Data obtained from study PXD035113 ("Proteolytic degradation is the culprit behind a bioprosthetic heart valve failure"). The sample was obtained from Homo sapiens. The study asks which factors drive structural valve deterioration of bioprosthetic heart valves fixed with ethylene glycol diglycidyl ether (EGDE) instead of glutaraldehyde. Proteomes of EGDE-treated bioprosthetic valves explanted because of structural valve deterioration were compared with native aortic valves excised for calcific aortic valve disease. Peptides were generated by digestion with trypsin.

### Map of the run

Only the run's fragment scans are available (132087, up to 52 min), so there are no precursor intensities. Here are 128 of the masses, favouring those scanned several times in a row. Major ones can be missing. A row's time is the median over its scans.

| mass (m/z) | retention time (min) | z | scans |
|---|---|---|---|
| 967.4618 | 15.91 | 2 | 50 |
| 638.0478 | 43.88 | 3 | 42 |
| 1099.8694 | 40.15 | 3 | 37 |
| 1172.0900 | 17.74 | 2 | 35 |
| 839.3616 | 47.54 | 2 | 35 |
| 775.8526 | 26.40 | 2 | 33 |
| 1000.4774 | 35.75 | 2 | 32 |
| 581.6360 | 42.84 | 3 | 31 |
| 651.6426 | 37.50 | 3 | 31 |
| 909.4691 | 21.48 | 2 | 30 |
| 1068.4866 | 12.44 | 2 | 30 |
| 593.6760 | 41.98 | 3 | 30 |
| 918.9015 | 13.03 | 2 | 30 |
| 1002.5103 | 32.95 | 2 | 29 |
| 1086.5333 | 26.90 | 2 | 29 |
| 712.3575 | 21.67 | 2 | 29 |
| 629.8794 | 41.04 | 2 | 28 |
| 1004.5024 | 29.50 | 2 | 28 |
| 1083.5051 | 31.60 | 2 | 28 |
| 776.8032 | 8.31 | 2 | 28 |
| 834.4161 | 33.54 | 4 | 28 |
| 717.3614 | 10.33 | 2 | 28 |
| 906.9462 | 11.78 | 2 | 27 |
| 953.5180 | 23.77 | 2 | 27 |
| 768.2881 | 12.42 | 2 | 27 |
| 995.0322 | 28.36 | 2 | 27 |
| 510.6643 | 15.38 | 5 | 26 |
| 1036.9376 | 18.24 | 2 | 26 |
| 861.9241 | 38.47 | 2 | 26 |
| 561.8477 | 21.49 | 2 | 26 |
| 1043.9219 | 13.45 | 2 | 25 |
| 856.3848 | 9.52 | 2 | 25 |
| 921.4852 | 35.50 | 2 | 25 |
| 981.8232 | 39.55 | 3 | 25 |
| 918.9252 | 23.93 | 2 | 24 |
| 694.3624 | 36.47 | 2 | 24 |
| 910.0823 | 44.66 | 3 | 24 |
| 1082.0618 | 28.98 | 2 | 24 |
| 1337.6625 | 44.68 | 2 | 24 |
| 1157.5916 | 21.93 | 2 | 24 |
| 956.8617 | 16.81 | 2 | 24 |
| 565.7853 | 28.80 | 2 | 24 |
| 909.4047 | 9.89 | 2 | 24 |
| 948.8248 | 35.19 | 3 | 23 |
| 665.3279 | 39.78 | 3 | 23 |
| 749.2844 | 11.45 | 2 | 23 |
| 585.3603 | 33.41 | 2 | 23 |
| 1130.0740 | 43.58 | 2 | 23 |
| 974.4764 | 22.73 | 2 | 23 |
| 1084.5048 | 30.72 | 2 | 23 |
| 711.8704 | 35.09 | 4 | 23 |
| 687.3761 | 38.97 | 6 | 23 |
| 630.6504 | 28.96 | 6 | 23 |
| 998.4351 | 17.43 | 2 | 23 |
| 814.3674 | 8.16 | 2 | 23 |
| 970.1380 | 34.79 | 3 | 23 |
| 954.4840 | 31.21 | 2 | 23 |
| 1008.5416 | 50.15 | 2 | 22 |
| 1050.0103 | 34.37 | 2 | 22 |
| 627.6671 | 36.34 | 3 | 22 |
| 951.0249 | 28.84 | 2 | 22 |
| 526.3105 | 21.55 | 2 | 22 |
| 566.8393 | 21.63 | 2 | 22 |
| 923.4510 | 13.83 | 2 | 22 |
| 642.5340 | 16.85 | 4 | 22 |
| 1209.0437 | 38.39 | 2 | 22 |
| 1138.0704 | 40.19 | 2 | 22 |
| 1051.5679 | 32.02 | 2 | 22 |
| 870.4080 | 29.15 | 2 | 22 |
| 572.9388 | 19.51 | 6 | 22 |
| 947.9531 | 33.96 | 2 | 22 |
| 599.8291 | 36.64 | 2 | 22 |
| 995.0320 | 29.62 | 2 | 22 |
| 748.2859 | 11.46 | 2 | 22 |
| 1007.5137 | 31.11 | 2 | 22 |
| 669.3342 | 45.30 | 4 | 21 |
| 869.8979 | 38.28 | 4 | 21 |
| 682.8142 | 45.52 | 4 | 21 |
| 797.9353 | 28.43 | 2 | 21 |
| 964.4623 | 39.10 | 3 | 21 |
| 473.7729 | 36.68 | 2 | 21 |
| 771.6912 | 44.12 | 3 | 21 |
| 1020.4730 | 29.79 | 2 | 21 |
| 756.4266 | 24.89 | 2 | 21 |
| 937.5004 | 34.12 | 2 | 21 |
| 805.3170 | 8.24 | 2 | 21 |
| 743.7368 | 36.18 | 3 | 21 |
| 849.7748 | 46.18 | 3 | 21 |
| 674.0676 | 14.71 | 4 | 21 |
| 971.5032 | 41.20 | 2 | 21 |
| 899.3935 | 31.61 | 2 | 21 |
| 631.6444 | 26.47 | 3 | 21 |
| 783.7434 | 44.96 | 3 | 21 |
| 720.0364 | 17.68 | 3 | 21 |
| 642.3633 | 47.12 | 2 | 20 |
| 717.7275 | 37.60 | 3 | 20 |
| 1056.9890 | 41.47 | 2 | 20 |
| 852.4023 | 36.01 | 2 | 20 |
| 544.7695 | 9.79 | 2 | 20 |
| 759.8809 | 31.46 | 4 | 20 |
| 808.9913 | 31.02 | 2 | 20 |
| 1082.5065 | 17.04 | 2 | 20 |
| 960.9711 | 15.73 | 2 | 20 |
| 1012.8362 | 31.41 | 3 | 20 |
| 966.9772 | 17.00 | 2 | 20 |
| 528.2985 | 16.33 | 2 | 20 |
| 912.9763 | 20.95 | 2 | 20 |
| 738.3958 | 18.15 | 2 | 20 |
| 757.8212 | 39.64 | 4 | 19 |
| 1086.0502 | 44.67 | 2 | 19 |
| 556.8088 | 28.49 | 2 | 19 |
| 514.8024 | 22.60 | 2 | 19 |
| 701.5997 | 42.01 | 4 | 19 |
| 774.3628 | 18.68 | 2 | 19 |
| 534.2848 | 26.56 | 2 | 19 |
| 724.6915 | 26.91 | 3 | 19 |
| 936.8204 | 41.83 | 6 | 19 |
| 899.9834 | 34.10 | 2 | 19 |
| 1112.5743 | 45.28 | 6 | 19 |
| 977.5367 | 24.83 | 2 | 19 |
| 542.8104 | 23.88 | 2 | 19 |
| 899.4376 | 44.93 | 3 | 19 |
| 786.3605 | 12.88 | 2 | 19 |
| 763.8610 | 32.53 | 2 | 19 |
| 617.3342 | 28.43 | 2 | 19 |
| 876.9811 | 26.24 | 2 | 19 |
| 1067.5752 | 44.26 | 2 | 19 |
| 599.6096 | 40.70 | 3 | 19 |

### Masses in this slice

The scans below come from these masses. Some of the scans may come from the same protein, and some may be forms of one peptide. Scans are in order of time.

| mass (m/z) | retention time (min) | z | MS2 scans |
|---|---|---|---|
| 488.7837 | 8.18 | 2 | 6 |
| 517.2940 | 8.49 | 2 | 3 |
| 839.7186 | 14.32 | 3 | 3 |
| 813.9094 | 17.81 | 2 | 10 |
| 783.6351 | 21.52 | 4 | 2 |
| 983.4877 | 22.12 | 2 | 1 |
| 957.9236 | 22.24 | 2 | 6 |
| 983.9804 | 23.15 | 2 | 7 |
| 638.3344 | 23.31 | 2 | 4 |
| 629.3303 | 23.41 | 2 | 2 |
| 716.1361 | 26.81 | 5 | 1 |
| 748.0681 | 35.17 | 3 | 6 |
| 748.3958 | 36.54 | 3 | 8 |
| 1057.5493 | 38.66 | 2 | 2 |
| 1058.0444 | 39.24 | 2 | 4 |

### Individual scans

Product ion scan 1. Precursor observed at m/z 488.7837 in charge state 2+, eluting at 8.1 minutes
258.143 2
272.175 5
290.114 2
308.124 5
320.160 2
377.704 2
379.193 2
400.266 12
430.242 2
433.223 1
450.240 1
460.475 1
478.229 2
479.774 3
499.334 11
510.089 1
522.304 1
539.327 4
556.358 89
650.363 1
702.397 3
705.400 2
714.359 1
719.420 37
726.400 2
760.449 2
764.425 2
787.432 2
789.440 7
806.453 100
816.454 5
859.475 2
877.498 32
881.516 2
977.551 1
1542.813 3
Suggested sequence: VASYGVKPR [very high]
Peak assignments: 806.453 (y7), 556.358 (y5), 719.420 (y6), 877.498 (y8), 400.266 (y3), 499.334 (y4), 789.440 (y7-NH3), 272.175 (y2), 308.124 (internal SYG), 539.327 (y5-NH3), 702.397 (y6-NH3), 479.774 (p-H2O++), 430.242 (y8-H2O++), 705.400 (b7), 290.114 (internal SYG-H2O), 478.229 (b5), 320.160 (internal YGV), 258.143 (b3), 859.475 (y8-H2O)

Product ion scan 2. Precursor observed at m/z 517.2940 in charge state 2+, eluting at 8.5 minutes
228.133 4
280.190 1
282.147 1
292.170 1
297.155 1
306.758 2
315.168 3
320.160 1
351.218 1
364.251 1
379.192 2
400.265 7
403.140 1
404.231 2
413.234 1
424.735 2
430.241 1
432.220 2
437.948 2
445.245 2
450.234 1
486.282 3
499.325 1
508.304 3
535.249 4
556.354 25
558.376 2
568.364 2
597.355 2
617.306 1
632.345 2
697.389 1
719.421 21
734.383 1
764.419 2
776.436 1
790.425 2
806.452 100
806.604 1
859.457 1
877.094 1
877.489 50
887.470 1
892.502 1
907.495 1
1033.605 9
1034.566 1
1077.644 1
Compared with scan 1, this peptide measures about 57.02 Da heavier. Shared peaks include that scan's y3, y5, y6, y7 and y8. Moved by the same mass: that scan's b3 to 315.168, b5 to 535.249.
Suggested sequence: [+57.0215]-VASYGVKPR [moderate]
Peak assignments: 806.452 (y7), 877.489 (y8), 556.354 (y5), 719.421 (y6), 400.265 (y3), 228.133 (b2), 535.249 (b5), 315.168 (b3), 430.241 (b8++), 297.155 (b3-H2O), 859.457 (b8), 320.160 (internal YGV)

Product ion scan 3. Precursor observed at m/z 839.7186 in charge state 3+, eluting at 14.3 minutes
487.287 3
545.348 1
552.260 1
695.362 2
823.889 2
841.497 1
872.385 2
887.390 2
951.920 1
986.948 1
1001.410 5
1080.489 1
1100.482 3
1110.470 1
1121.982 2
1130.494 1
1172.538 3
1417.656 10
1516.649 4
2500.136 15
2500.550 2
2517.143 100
Suggested sequence: EKTKEEYGHSEVVEYYC[+57.0215]NPR [high]
Peak assignments: 2517.143 (p), 1417.656 (b12), 1001.410 (y7), 1100.482 (y8), 487.287 (b4), 1121.982 (y18-NH3++), 1130.494 (y18++)

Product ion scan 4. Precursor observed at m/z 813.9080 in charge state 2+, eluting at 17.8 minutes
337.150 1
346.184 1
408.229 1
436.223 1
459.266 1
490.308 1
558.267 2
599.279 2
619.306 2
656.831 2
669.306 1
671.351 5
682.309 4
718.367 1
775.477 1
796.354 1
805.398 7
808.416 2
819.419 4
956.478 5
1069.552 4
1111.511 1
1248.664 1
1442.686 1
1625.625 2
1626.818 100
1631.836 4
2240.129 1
Suggested sequence: GKEGWIHTVC[+57.0215]INGR [high]
Peak assignments: 1626.818 (p), 805.398 (p-NH3++), 956.478 (y8), 671.351 (b6), 819.419 (y7), 1069.552 (y9), 619.306 (y5), 558.267 (b5), 656.831 (y11++), 808.416 (b7), 459.266 (y4), 718.367 (y6), 346.184 (y3)

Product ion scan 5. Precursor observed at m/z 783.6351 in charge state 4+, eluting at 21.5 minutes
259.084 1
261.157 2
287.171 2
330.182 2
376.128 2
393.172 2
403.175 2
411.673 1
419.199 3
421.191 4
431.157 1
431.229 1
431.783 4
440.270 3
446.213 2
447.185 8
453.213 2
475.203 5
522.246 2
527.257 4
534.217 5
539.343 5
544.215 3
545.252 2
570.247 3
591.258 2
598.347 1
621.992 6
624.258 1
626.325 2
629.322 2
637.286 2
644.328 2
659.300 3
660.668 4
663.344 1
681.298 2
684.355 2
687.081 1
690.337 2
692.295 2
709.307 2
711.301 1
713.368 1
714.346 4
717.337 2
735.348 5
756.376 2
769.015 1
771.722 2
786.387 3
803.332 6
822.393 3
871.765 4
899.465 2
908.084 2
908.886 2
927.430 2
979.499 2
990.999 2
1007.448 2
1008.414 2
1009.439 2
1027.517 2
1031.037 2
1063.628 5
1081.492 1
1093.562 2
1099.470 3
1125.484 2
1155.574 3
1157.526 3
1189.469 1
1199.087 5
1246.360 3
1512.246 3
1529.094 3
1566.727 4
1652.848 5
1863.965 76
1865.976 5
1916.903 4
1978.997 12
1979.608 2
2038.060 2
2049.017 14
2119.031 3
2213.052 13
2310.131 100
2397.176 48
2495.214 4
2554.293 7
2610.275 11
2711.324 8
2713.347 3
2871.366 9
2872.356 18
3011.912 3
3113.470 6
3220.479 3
Suggested sequence: FLC[+57.0215]TGGVSPYADPNTC[+57.0215]RGDSGGPLIVHKR [high]
Peak assignments: 2310.131 (y21), 1863.965 (y17), 2397.176 (y22), 2872.356 (y27 13C), 2213.052 (y20), 1978.997 (y18), 2610.275 (y25), 2871.366 (y27), 2711.324 (y26), 447.185 (internal PYAD), 621.992 (y17+++), 735.348 (b7), 1199.087 (y22++), 1063.628 (y10), 1652.848 (y15), 539.343 (y4), 431.783 (y7++), 421.191 (b3), 1155.574 (y21++), 440.270 (y3), 822.393 (b8), 717.337 (b7-H2O), 376.128 (internal NTC[+57.0215]), 261.157 (b2), 403.175 (b3-H2O), 522.246 (b4)

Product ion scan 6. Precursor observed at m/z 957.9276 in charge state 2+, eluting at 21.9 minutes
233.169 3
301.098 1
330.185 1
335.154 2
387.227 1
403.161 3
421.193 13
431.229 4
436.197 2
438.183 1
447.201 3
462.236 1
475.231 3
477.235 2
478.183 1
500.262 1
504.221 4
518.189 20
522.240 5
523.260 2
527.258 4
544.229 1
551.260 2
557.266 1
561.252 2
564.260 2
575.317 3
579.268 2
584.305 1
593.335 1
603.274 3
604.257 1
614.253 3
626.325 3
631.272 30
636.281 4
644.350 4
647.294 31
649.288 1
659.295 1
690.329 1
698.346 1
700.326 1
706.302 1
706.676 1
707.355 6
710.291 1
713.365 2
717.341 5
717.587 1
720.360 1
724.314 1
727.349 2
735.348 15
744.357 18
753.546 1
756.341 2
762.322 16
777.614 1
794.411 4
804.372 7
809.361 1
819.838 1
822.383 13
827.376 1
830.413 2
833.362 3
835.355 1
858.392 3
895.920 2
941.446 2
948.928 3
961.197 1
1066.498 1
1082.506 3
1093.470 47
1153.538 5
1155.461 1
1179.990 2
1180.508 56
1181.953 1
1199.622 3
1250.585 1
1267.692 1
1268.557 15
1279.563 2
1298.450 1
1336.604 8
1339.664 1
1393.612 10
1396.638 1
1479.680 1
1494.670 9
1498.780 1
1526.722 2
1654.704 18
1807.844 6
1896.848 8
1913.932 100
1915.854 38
Compared with scan 5, this peptide measures about 1216.67 Da lighter. Recurring here: that scan's b3, b4, b7 and b8. Shifted by that mass: scan 5's y17 to 647.294 (y5 here), y18 to 762.322 (y6 here), y21 to 1093.470 (y9 here), y22 to 1180.508 (y10 here), y25 to 1393.612 (y13 here).
Suggested sequence: FLC[+57.0215]TGGVSPYADPNTC[+57.0215]R [very high]
Peak assignments: 1180.508 (y10), 1093.470 (y9), 647.294 (y5), 1654.704 (y15), 762.322 (y6), 735.348 (b7), 1268.557 (b12), 822.383 (b8), 421.193 (b3), 1393.612 (y13), 1494.670 (y14), 1336.604 (y12), 804.372 (b8-H2O), 707.355 (a7), 717.341 (b7-H2O), 522.240 (b4), 1153.538 (b11), 504.221 (b4-H2O), 636.281 (b6), 1082.506 (b10), 833.362 (y7), 233.169 (a2), 948.928 (p-H2O++), 579.268 (b5), 561.252 (b5-H2O), 436.197 (y3), 335.154 (y2), 1279.563 (y11), 1479.680 (b14)

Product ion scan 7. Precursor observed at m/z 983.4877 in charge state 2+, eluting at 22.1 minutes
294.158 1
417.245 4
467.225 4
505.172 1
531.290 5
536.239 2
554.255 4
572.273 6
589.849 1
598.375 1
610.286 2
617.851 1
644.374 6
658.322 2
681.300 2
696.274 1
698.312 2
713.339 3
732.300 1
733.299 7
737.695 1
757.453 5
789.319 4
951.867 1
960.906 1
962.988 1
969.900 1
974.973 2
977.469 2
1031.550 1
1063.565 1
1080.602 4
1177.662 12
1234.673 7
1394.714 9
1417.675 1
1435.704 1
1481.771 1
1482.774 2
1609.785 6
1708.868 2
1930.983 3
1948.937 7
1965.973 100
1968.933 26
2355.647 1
Suggested sequence: EQVQSC[+57.0215]GPPPELLNGNVK [very high]
Peak assignments: 1965.973 (p), 1177.662 (y11), 1394.714 (y13), 1234.673 (y12), 1609.785 (y15), 644.374 (y6), 572.273 (b5), 757.453 (y7), 531.290 (y5), 1080.602 (y10), 554.255 (b5-H2O), 467.225 (b4-H2O), 789.319 (b7), 417.245 (y4), 974.973 (p-NH3++), 1708.868 (y16), 1482.774 (y14 13C), 1063.565 (y10-NH3), 1417.675 (b13-H2O), 1435.704 (b13), 1481.771 (y14), 732.300 (b6), 617.851 (y12++)

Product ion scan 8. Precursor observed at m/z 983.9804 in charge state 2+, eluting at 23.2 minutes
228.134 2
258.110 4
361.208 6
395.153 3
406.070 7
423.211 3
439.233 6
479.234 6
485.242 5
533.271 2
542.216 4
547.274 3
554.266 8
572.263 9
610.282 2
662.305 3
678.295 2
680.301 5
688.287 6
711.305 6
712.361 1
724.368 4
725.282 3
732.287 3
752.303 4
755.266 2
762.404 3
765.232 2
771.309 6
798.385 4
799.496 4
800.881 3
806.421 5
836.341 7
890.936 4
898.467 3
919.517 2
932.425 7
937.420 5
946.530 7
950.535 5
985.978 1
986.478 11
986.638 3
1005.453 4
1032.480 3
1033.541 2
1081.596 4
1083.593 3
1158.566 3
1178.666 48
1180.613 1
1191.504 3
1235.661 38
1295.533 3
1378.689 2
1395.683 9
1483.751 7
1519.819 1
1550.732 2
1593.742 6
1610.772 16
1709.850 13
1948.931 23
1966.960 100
Suggested sequence: EQVQSC[+57.0215]GPPPELLN[+0.9840]GNVK [very low]; EQVQSC[+57.0215]GPPPELLNGN[+0.9840]VK [very low]
Peak assignments, assuming the first: 1966.960 (p), 1235.661 (y12), 1610.772 (y15), 1709.850 (y16), 572.263 (b5), 1395.683 (y13), 554.266 (b5-H2O), 1593.742 (y15-NH3), 771.309 (b7-H2O), 485.242 (b4), 258.110 (b2), 1081.596 (y10), 1191.504 (b11-H2O), 732.287 (b6), 1378.689 (y13-NH3), 1550.732 (b14)

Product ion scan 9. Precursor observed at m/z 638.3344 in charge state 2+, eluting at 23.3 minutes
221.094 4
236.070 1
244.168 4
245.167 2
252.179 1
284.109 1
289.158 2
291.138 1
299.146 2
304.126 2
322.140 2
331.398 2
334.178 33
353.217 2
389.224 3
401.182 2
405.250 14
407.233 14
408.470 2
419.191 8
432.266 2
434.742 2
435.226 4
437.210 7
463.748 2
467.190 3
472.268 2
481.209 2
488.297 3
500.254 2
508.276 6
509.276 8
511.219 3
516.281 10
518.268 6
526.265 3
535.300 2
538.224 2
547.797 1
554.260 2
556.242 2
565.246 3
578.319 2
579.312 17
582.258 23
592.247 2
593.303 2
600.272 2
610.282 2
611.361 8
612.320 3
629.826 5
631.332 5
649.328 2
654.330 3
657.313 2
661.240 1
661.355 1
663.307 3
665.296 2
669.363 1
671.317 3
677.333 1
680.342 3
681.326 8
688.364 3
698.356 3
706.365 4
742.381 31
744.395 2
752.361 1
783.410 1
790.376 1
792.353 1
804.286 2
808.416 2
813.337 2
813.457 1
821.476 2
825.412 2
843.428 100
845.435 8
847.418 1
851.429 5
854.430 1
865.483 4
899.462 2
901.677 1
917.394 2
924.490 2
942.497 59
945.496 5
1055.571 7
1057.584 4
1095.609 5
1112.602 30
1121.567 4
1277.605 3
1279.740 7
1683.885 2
Suggested sequence: YGLVTYATYPK [very high]
Peak assignments: 843.428 (y7), 942.497 (y8), 334.178 (b3), 742.381 (y6), 1112.602 (y10), 579.312 (y5), 407.233 (y3), 516.281 (b5-H2O), 1055.571 (y9), 508.276 (y4), 851.429 (b8-H2O), 629.826 (p-NH3++), 221.094 (b2), 244.168 (y2), 435.226 (internal VTYA), 924.490 (y8-H2O), 825.412 (y7-H2O), 547.797 (y10-H2O++)

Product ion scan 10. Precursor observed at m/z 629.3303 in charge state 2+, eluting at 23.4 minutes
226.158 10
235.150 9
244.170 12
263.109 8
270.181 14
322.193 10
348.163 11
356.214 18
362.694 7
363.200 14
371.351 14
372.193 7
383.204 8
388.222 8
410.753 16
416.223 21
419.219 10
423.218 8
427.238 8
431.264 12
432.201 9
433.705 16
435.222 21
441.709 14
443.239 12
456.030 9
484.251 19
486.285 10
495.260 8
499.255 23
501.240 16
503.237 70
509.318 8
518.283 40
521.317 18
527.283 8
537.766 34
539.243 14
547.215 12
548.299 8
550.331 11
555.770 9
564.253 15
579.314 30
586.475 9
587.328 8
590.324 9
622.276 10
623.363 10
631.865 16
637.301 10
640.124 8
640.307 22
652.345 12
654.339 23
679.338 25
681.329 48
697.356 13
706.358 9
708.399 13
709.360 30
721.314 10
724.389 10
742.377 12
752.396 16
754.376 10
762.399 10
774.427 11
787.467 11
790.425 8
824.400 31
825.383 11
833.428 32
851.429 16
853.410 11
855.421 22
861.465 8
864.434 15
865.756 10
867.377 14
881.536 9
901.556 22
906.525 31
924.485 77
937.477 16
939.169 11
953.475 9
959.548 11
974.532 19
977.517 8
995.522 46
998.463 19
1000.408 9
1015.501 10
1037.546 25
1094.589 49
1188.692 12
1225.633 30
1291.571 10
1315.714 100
Relative to scan 9, the neutral mass is about 18.01 Da lighter. Recurring here: scan 9's y5 and y6. Shifted by that mass: scan 9's y8 to 924.485, y10 to 1094.589.
Suggested sequence: YGLVT[-18.0106]YATYPK [high]
Peak assignments: 924.485 (y8), 1094.589 (y10), 833.428 (b8-H2O), 579.314 (y5), 679.338 (b6), 851.429 (b8), 742.377 (y6)

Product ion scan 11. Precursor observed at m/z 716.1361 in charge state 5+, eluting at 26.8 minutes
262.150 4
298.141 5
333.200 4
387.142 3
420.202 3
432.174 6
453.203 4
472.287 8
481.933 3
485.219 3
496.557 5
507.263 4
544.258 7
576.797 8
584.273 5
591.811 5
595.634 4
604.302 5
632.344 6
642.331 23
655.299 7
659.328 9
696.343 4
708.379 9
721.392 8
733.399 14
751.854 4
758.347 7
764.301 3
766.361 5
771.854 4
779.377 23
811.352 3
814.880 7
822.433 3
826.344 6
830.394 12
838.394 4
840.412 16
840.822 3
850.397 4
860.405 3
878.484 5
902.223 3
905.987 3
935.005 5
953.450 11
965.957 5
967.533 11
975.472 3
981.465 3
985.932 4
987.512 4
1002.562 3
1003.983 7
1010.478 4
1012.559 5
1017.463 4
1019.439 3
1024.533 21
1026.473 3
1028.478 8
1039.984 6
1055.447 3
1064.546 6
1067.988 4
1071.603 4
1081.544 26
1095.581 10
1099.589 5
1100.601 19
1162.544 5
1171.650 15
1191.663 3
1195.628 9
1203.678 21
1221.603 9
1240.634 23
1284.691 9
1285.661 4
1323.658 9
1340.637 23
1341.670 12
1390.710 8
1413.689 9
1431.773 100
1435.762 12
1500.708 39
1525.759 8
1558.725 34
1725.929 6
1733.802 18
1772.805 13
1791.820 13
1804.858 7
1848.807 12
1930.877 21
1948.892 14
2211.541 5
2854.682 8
Suggested sequence: GLTEGLHGFHVHEFGDNTAGC[+57.0215]TSAGPH[+57.0215]FNPLSR [low]
Peak assignments: 1500.708 (y13), 1081.544 (y9), 779.377 (y14++), 1024.533 (y8), 1930.877 (b18-H2O), 1733.802 (b16), 1948.892 (b18), 733.399 (y6), 1323.658 (y12-NH3), 708.379 (b7), 1221.603 (y11-H2O), 472.287 (y4), 576.797 (y10++), 814.880 (y15++), 1064.546 (y9-NH3), 965.957 (b18-H2O++), 1010.478 (b19++), 1285.661 (b12), 262.150 (y2), 420.202 (internal AGPH[+57.0215])

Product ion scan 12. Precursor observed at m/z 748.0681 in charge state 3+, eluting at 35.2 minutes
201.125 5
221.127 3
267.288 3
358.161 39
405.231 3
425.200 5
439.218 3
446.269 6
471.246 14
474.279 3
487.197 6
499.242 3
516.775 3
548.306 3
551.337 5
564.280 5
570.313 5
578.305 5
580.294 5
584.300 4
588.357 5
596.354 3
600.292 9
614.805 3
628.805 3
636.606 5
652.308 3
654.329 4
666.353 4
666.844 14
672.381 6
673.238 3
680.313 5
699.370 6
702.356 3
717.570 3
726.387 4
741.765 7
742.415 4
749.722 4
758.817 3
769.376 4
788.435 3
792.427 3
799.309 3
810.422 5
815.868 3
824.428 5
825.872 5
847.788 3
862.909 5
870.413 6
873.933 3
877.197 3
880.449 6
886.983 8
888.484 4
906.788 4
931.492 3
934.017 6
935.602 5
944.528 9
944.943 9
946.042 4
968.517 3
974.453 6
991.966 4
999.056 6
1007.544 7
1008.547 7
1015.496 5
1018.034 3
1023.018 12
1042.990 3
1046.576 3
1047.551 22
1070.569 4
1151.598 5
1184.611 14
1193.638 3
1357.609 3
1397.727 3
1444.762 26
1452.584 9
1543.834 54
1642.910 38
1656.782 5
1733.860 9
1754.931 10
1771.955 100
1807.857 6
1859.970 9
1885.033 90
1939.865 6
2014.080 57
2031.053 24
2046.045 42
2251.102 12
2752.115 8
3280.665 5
Suggested sequence: DLEIEVVLFHPNYNINGKK [very high]
Peak assignments: 1771.955 (y15), 1885.033 (y16), 2014.080 (y17), 1543.834 (y13), 358.161 (b3), 1642.910 (y14), 1444.762 (y12), 1047.551 (y9), 1184.611 (y10), 471.246 (b4), 1754.931 (y15-NH3), 600.292 (b5), 1007.544 (y17++), 446.269 (y4), 934.017 (y16-H2O++), 201.125 (a2), 584.300 (y10-NH3++), 666.353 (y11++)

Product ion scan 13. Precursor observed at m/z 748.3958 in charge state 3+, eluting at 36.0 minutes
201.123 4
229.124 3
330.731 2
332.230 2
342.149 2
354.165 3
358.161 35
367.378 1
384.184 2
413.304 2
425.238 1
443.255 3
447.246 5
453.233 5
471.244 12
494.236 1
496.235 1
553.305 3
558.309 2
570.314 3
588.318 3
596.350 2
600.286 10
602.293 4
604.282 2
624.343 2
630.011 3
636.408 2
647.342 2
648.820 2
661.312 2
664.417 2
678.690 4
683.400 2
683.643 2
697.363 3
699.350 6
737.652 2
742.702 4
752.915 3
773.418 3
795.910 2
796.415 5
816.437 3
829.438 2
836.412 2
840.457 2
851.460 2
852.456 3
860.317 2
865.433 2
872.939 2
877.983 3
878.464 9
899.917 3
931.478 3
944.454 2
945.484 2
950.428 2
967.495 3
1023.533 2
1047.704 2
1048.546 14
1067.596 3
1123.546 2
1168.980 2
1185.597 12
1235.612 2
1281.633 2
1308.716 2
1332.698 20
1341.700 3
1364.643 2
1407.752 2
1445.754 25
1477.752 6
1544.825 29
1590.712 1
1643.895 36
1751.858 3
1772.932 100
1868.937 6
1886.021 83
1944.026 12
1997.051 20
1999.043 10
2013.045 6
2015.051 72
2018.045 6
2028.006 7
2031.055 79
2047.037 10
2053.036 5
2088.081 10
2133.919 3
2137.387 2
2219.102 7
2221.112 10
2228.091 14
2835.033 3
Relative to scan 12, the neutral mass is about 0.98 Da heavier. Shared peaks include scan 12's b3, b4 and b5. Shifted by that mass: scan 12's y9 to 1048.546, y10 to 1185.597, y12 to 1445.754, y13 to 1544.825, y14 to 1643.895.
Suggested sequence: DLEIEVVLFHPNYNIN[+0.9840]GKK [moderate]; DLEIEVVLFHPN[+0.9840]YNINGKK [very low]; DLEIEVVLFHPNYN[+0.9840]INGKK [very low]
Peak assignments, assuming the first: 1772.932 (y15), 1886.021 (y16), 2015.051 (y17), 1643.895 (y14), 358.161 (b3), 1544.825 (y13), 1445.754 (y12), 1997.051 (y17-H2O), 1048.546 (y9), 1185.597 (y10), 471.244 (b4), 600.286 (b5), 878.464 (y15-NH3++), 699.350 (b6), 453.233 (b4-H2O), 201.123 (a2), 602.293 (internal PNYNI), 332.230 (y3)

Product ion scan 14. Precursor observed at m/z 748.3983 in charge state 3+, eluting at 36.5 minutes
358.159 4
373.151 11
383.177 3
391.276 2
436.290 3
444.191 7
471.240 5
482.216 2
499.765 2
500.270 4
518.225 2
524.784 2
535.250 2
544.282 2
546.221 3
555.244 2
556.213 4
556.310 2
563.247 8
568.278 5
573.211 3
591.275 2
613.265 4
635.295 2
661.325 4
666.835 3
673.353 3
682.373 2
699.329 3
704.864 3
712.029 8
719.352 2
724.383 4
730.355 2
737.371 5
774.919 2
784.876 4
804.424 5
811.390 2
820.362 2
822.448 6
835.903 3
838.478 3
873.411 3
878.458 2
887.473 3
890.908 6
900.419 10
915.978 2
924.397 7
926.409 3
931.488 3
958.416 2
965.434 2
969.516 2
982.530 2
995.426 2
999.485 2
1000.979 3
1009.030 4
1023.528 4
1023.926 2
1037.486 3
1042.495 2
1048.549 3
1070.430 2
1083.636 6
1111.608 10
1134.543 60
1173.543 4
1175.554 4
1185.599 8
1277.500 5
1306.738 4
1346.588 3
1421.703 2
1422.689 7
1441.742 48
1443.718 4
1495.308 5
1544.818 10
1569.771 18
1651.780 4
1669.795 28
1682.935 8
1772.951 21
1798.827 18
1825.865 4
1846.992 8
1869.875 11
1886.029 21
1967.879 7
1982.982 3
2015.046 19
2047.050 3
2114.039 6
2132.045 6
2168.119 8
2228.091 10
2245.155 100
Relative to scan 12, the neutral mass is about 0.99 Da heavier. The peaks in common include scan 12's b3 and b4. Shifted by that mass, divided by the ion's charge: scan 12's y9 to 1048.549, y10 to 1185.599, y11++ to 666.835, y13 to 1544.818, y15 to 1772.951.
Suggested sequence: DLEIEVVLFHPNYNIN[+0.9840]GKK [low]; DLEIEVVLFHPNYN[+0.9840]INGKK [very low]; DLEIEVVLFHPN[+0.9840]YNINGKK [very low]
Peak assignments, assuming the first: 1772.951 (y15), 1886.029 (y16), 2015.046 (y17), 1569.771 (b13), 1544.818 (y13), 1185.599 (y10), 822.448 (y14++), 471.240 (b4), 358.159 (b3), 666.835 (y11++), 1048.549 (y9), 878.458 (y15-NH3++), 524.784 (y9++)

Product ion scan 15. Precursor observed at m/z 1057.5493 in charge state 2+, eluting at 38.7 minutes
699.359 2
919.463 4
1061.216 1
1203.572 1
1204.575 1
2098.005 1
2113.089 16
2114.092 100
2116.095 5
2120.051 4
Suggested sequence: DLEIEVVLFHPNYNINGK [low]
Peak assignments: 2114.092 (p), 919.463 (y8), 699.359 (b6), 1204.575 (y10 13C), 1203.572 (y10)

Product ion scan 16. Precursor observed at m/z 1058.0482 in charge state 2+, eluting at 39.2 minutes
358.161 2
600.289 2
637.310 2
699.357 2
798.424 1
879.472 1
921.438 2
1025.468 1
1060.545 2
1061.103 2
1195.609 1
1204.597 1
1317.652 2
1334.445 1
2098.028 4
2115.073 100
Against scan 12, the neutral mass is about 127.10 Da lighter. The peaks in common include that scan's b3 and b5. Moved by the same mass: that scan's y12 to 1317.652 (y11 here).
Suggested sequence: DLEIEVVLFHPNYNIN[+0.9840]GK [low]; DLEIEVVLFHPN[+0.9840]YNINGK [very low]; DLEIEVVLFHPNYN[+0.9840]INGK [very low]
Peak assignments, assuming the first: 2115.073 (p), 1317.652 (y11), 358.161 (b3), 600.289 (b5), 699.357 (b6), 879.472 (y15++), 798.424 (b7)

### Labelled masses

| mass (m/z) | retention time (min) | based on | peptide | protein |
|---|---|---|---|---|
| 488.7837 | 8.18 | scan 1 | VASYGVKPR | CFB |
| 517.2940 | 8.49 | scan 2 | [+57.0215]-VASYGVKPR (uncertain) | CFB, if the peptide is right |
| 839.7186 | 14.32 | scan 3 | EKTKEEYGHSEVVEYYC[+57.0215]NPR | CFH |
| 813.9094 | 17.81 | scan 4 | GKEGWIHTVC[+57.0215]INGR | CFH |
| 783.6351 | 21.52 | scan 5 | FLC[+57.0215]TGGVSPYADPNTC[+57.0215]RGDSGGPLIVHKR | CFB |
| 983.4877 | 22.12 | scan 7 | EQVQSC[+57.0215]GPPPELLNGNVK | CFH |
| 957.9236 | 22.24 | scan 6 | FLC[+57.0215]TGGVSPYADPNTC[+57.0215]R | CFB |
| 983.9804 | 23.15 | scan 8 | EQVQSC[+57.0215]GPPPELLN[+0.9840]GNVK (only a guess) | CFH, if the peptide is right |
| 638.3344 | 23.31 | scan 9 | YGLVTYATYPK | CFB |
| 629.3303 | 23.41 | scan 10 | YGLVT[-18.0106]YATYPK | CFB |
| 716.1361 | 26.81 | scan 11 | GLTEGLHGFHVHEFGDNTAGC[+57.0215]TSAGPH[+57.0215]FNPLSR (only a guess) | SOD1, if the peptide is right |
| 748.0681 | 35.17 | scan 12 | DLEIEVVLFHPNYNINGKK | CFB |
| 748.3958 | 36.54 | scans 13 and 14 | DLEIEVVLFHPNYNIN[+0.9840]GKK (site uncertain) | CFB |
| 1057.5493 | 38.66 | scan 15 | DLEIEVVLFHPNYNINGK (uncertain) | CFB, if the peptide is right |
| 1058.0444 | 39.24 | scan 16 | DLEIEVVLFHPNYNIN[+0.9840]GK (uncertain) | CFB, if the peptide is right |

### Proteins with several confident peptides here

- Scans 1, 5, 6, 9, 10, 12 and 13: 5 peptides of Complement factor B (CFB, P00751). These scans cover residues 300-319, 547-565 and 680-708 of its 764 residues. Scans 2, 14, 15 and 16 may belong here too.
- Scans 3, 4 and 7: 3 peptides of Complement factor H (CFH, P08603). These scans cover residues 625-662 and 783-796 of its 1231 residues. Scan 8 may belong here too.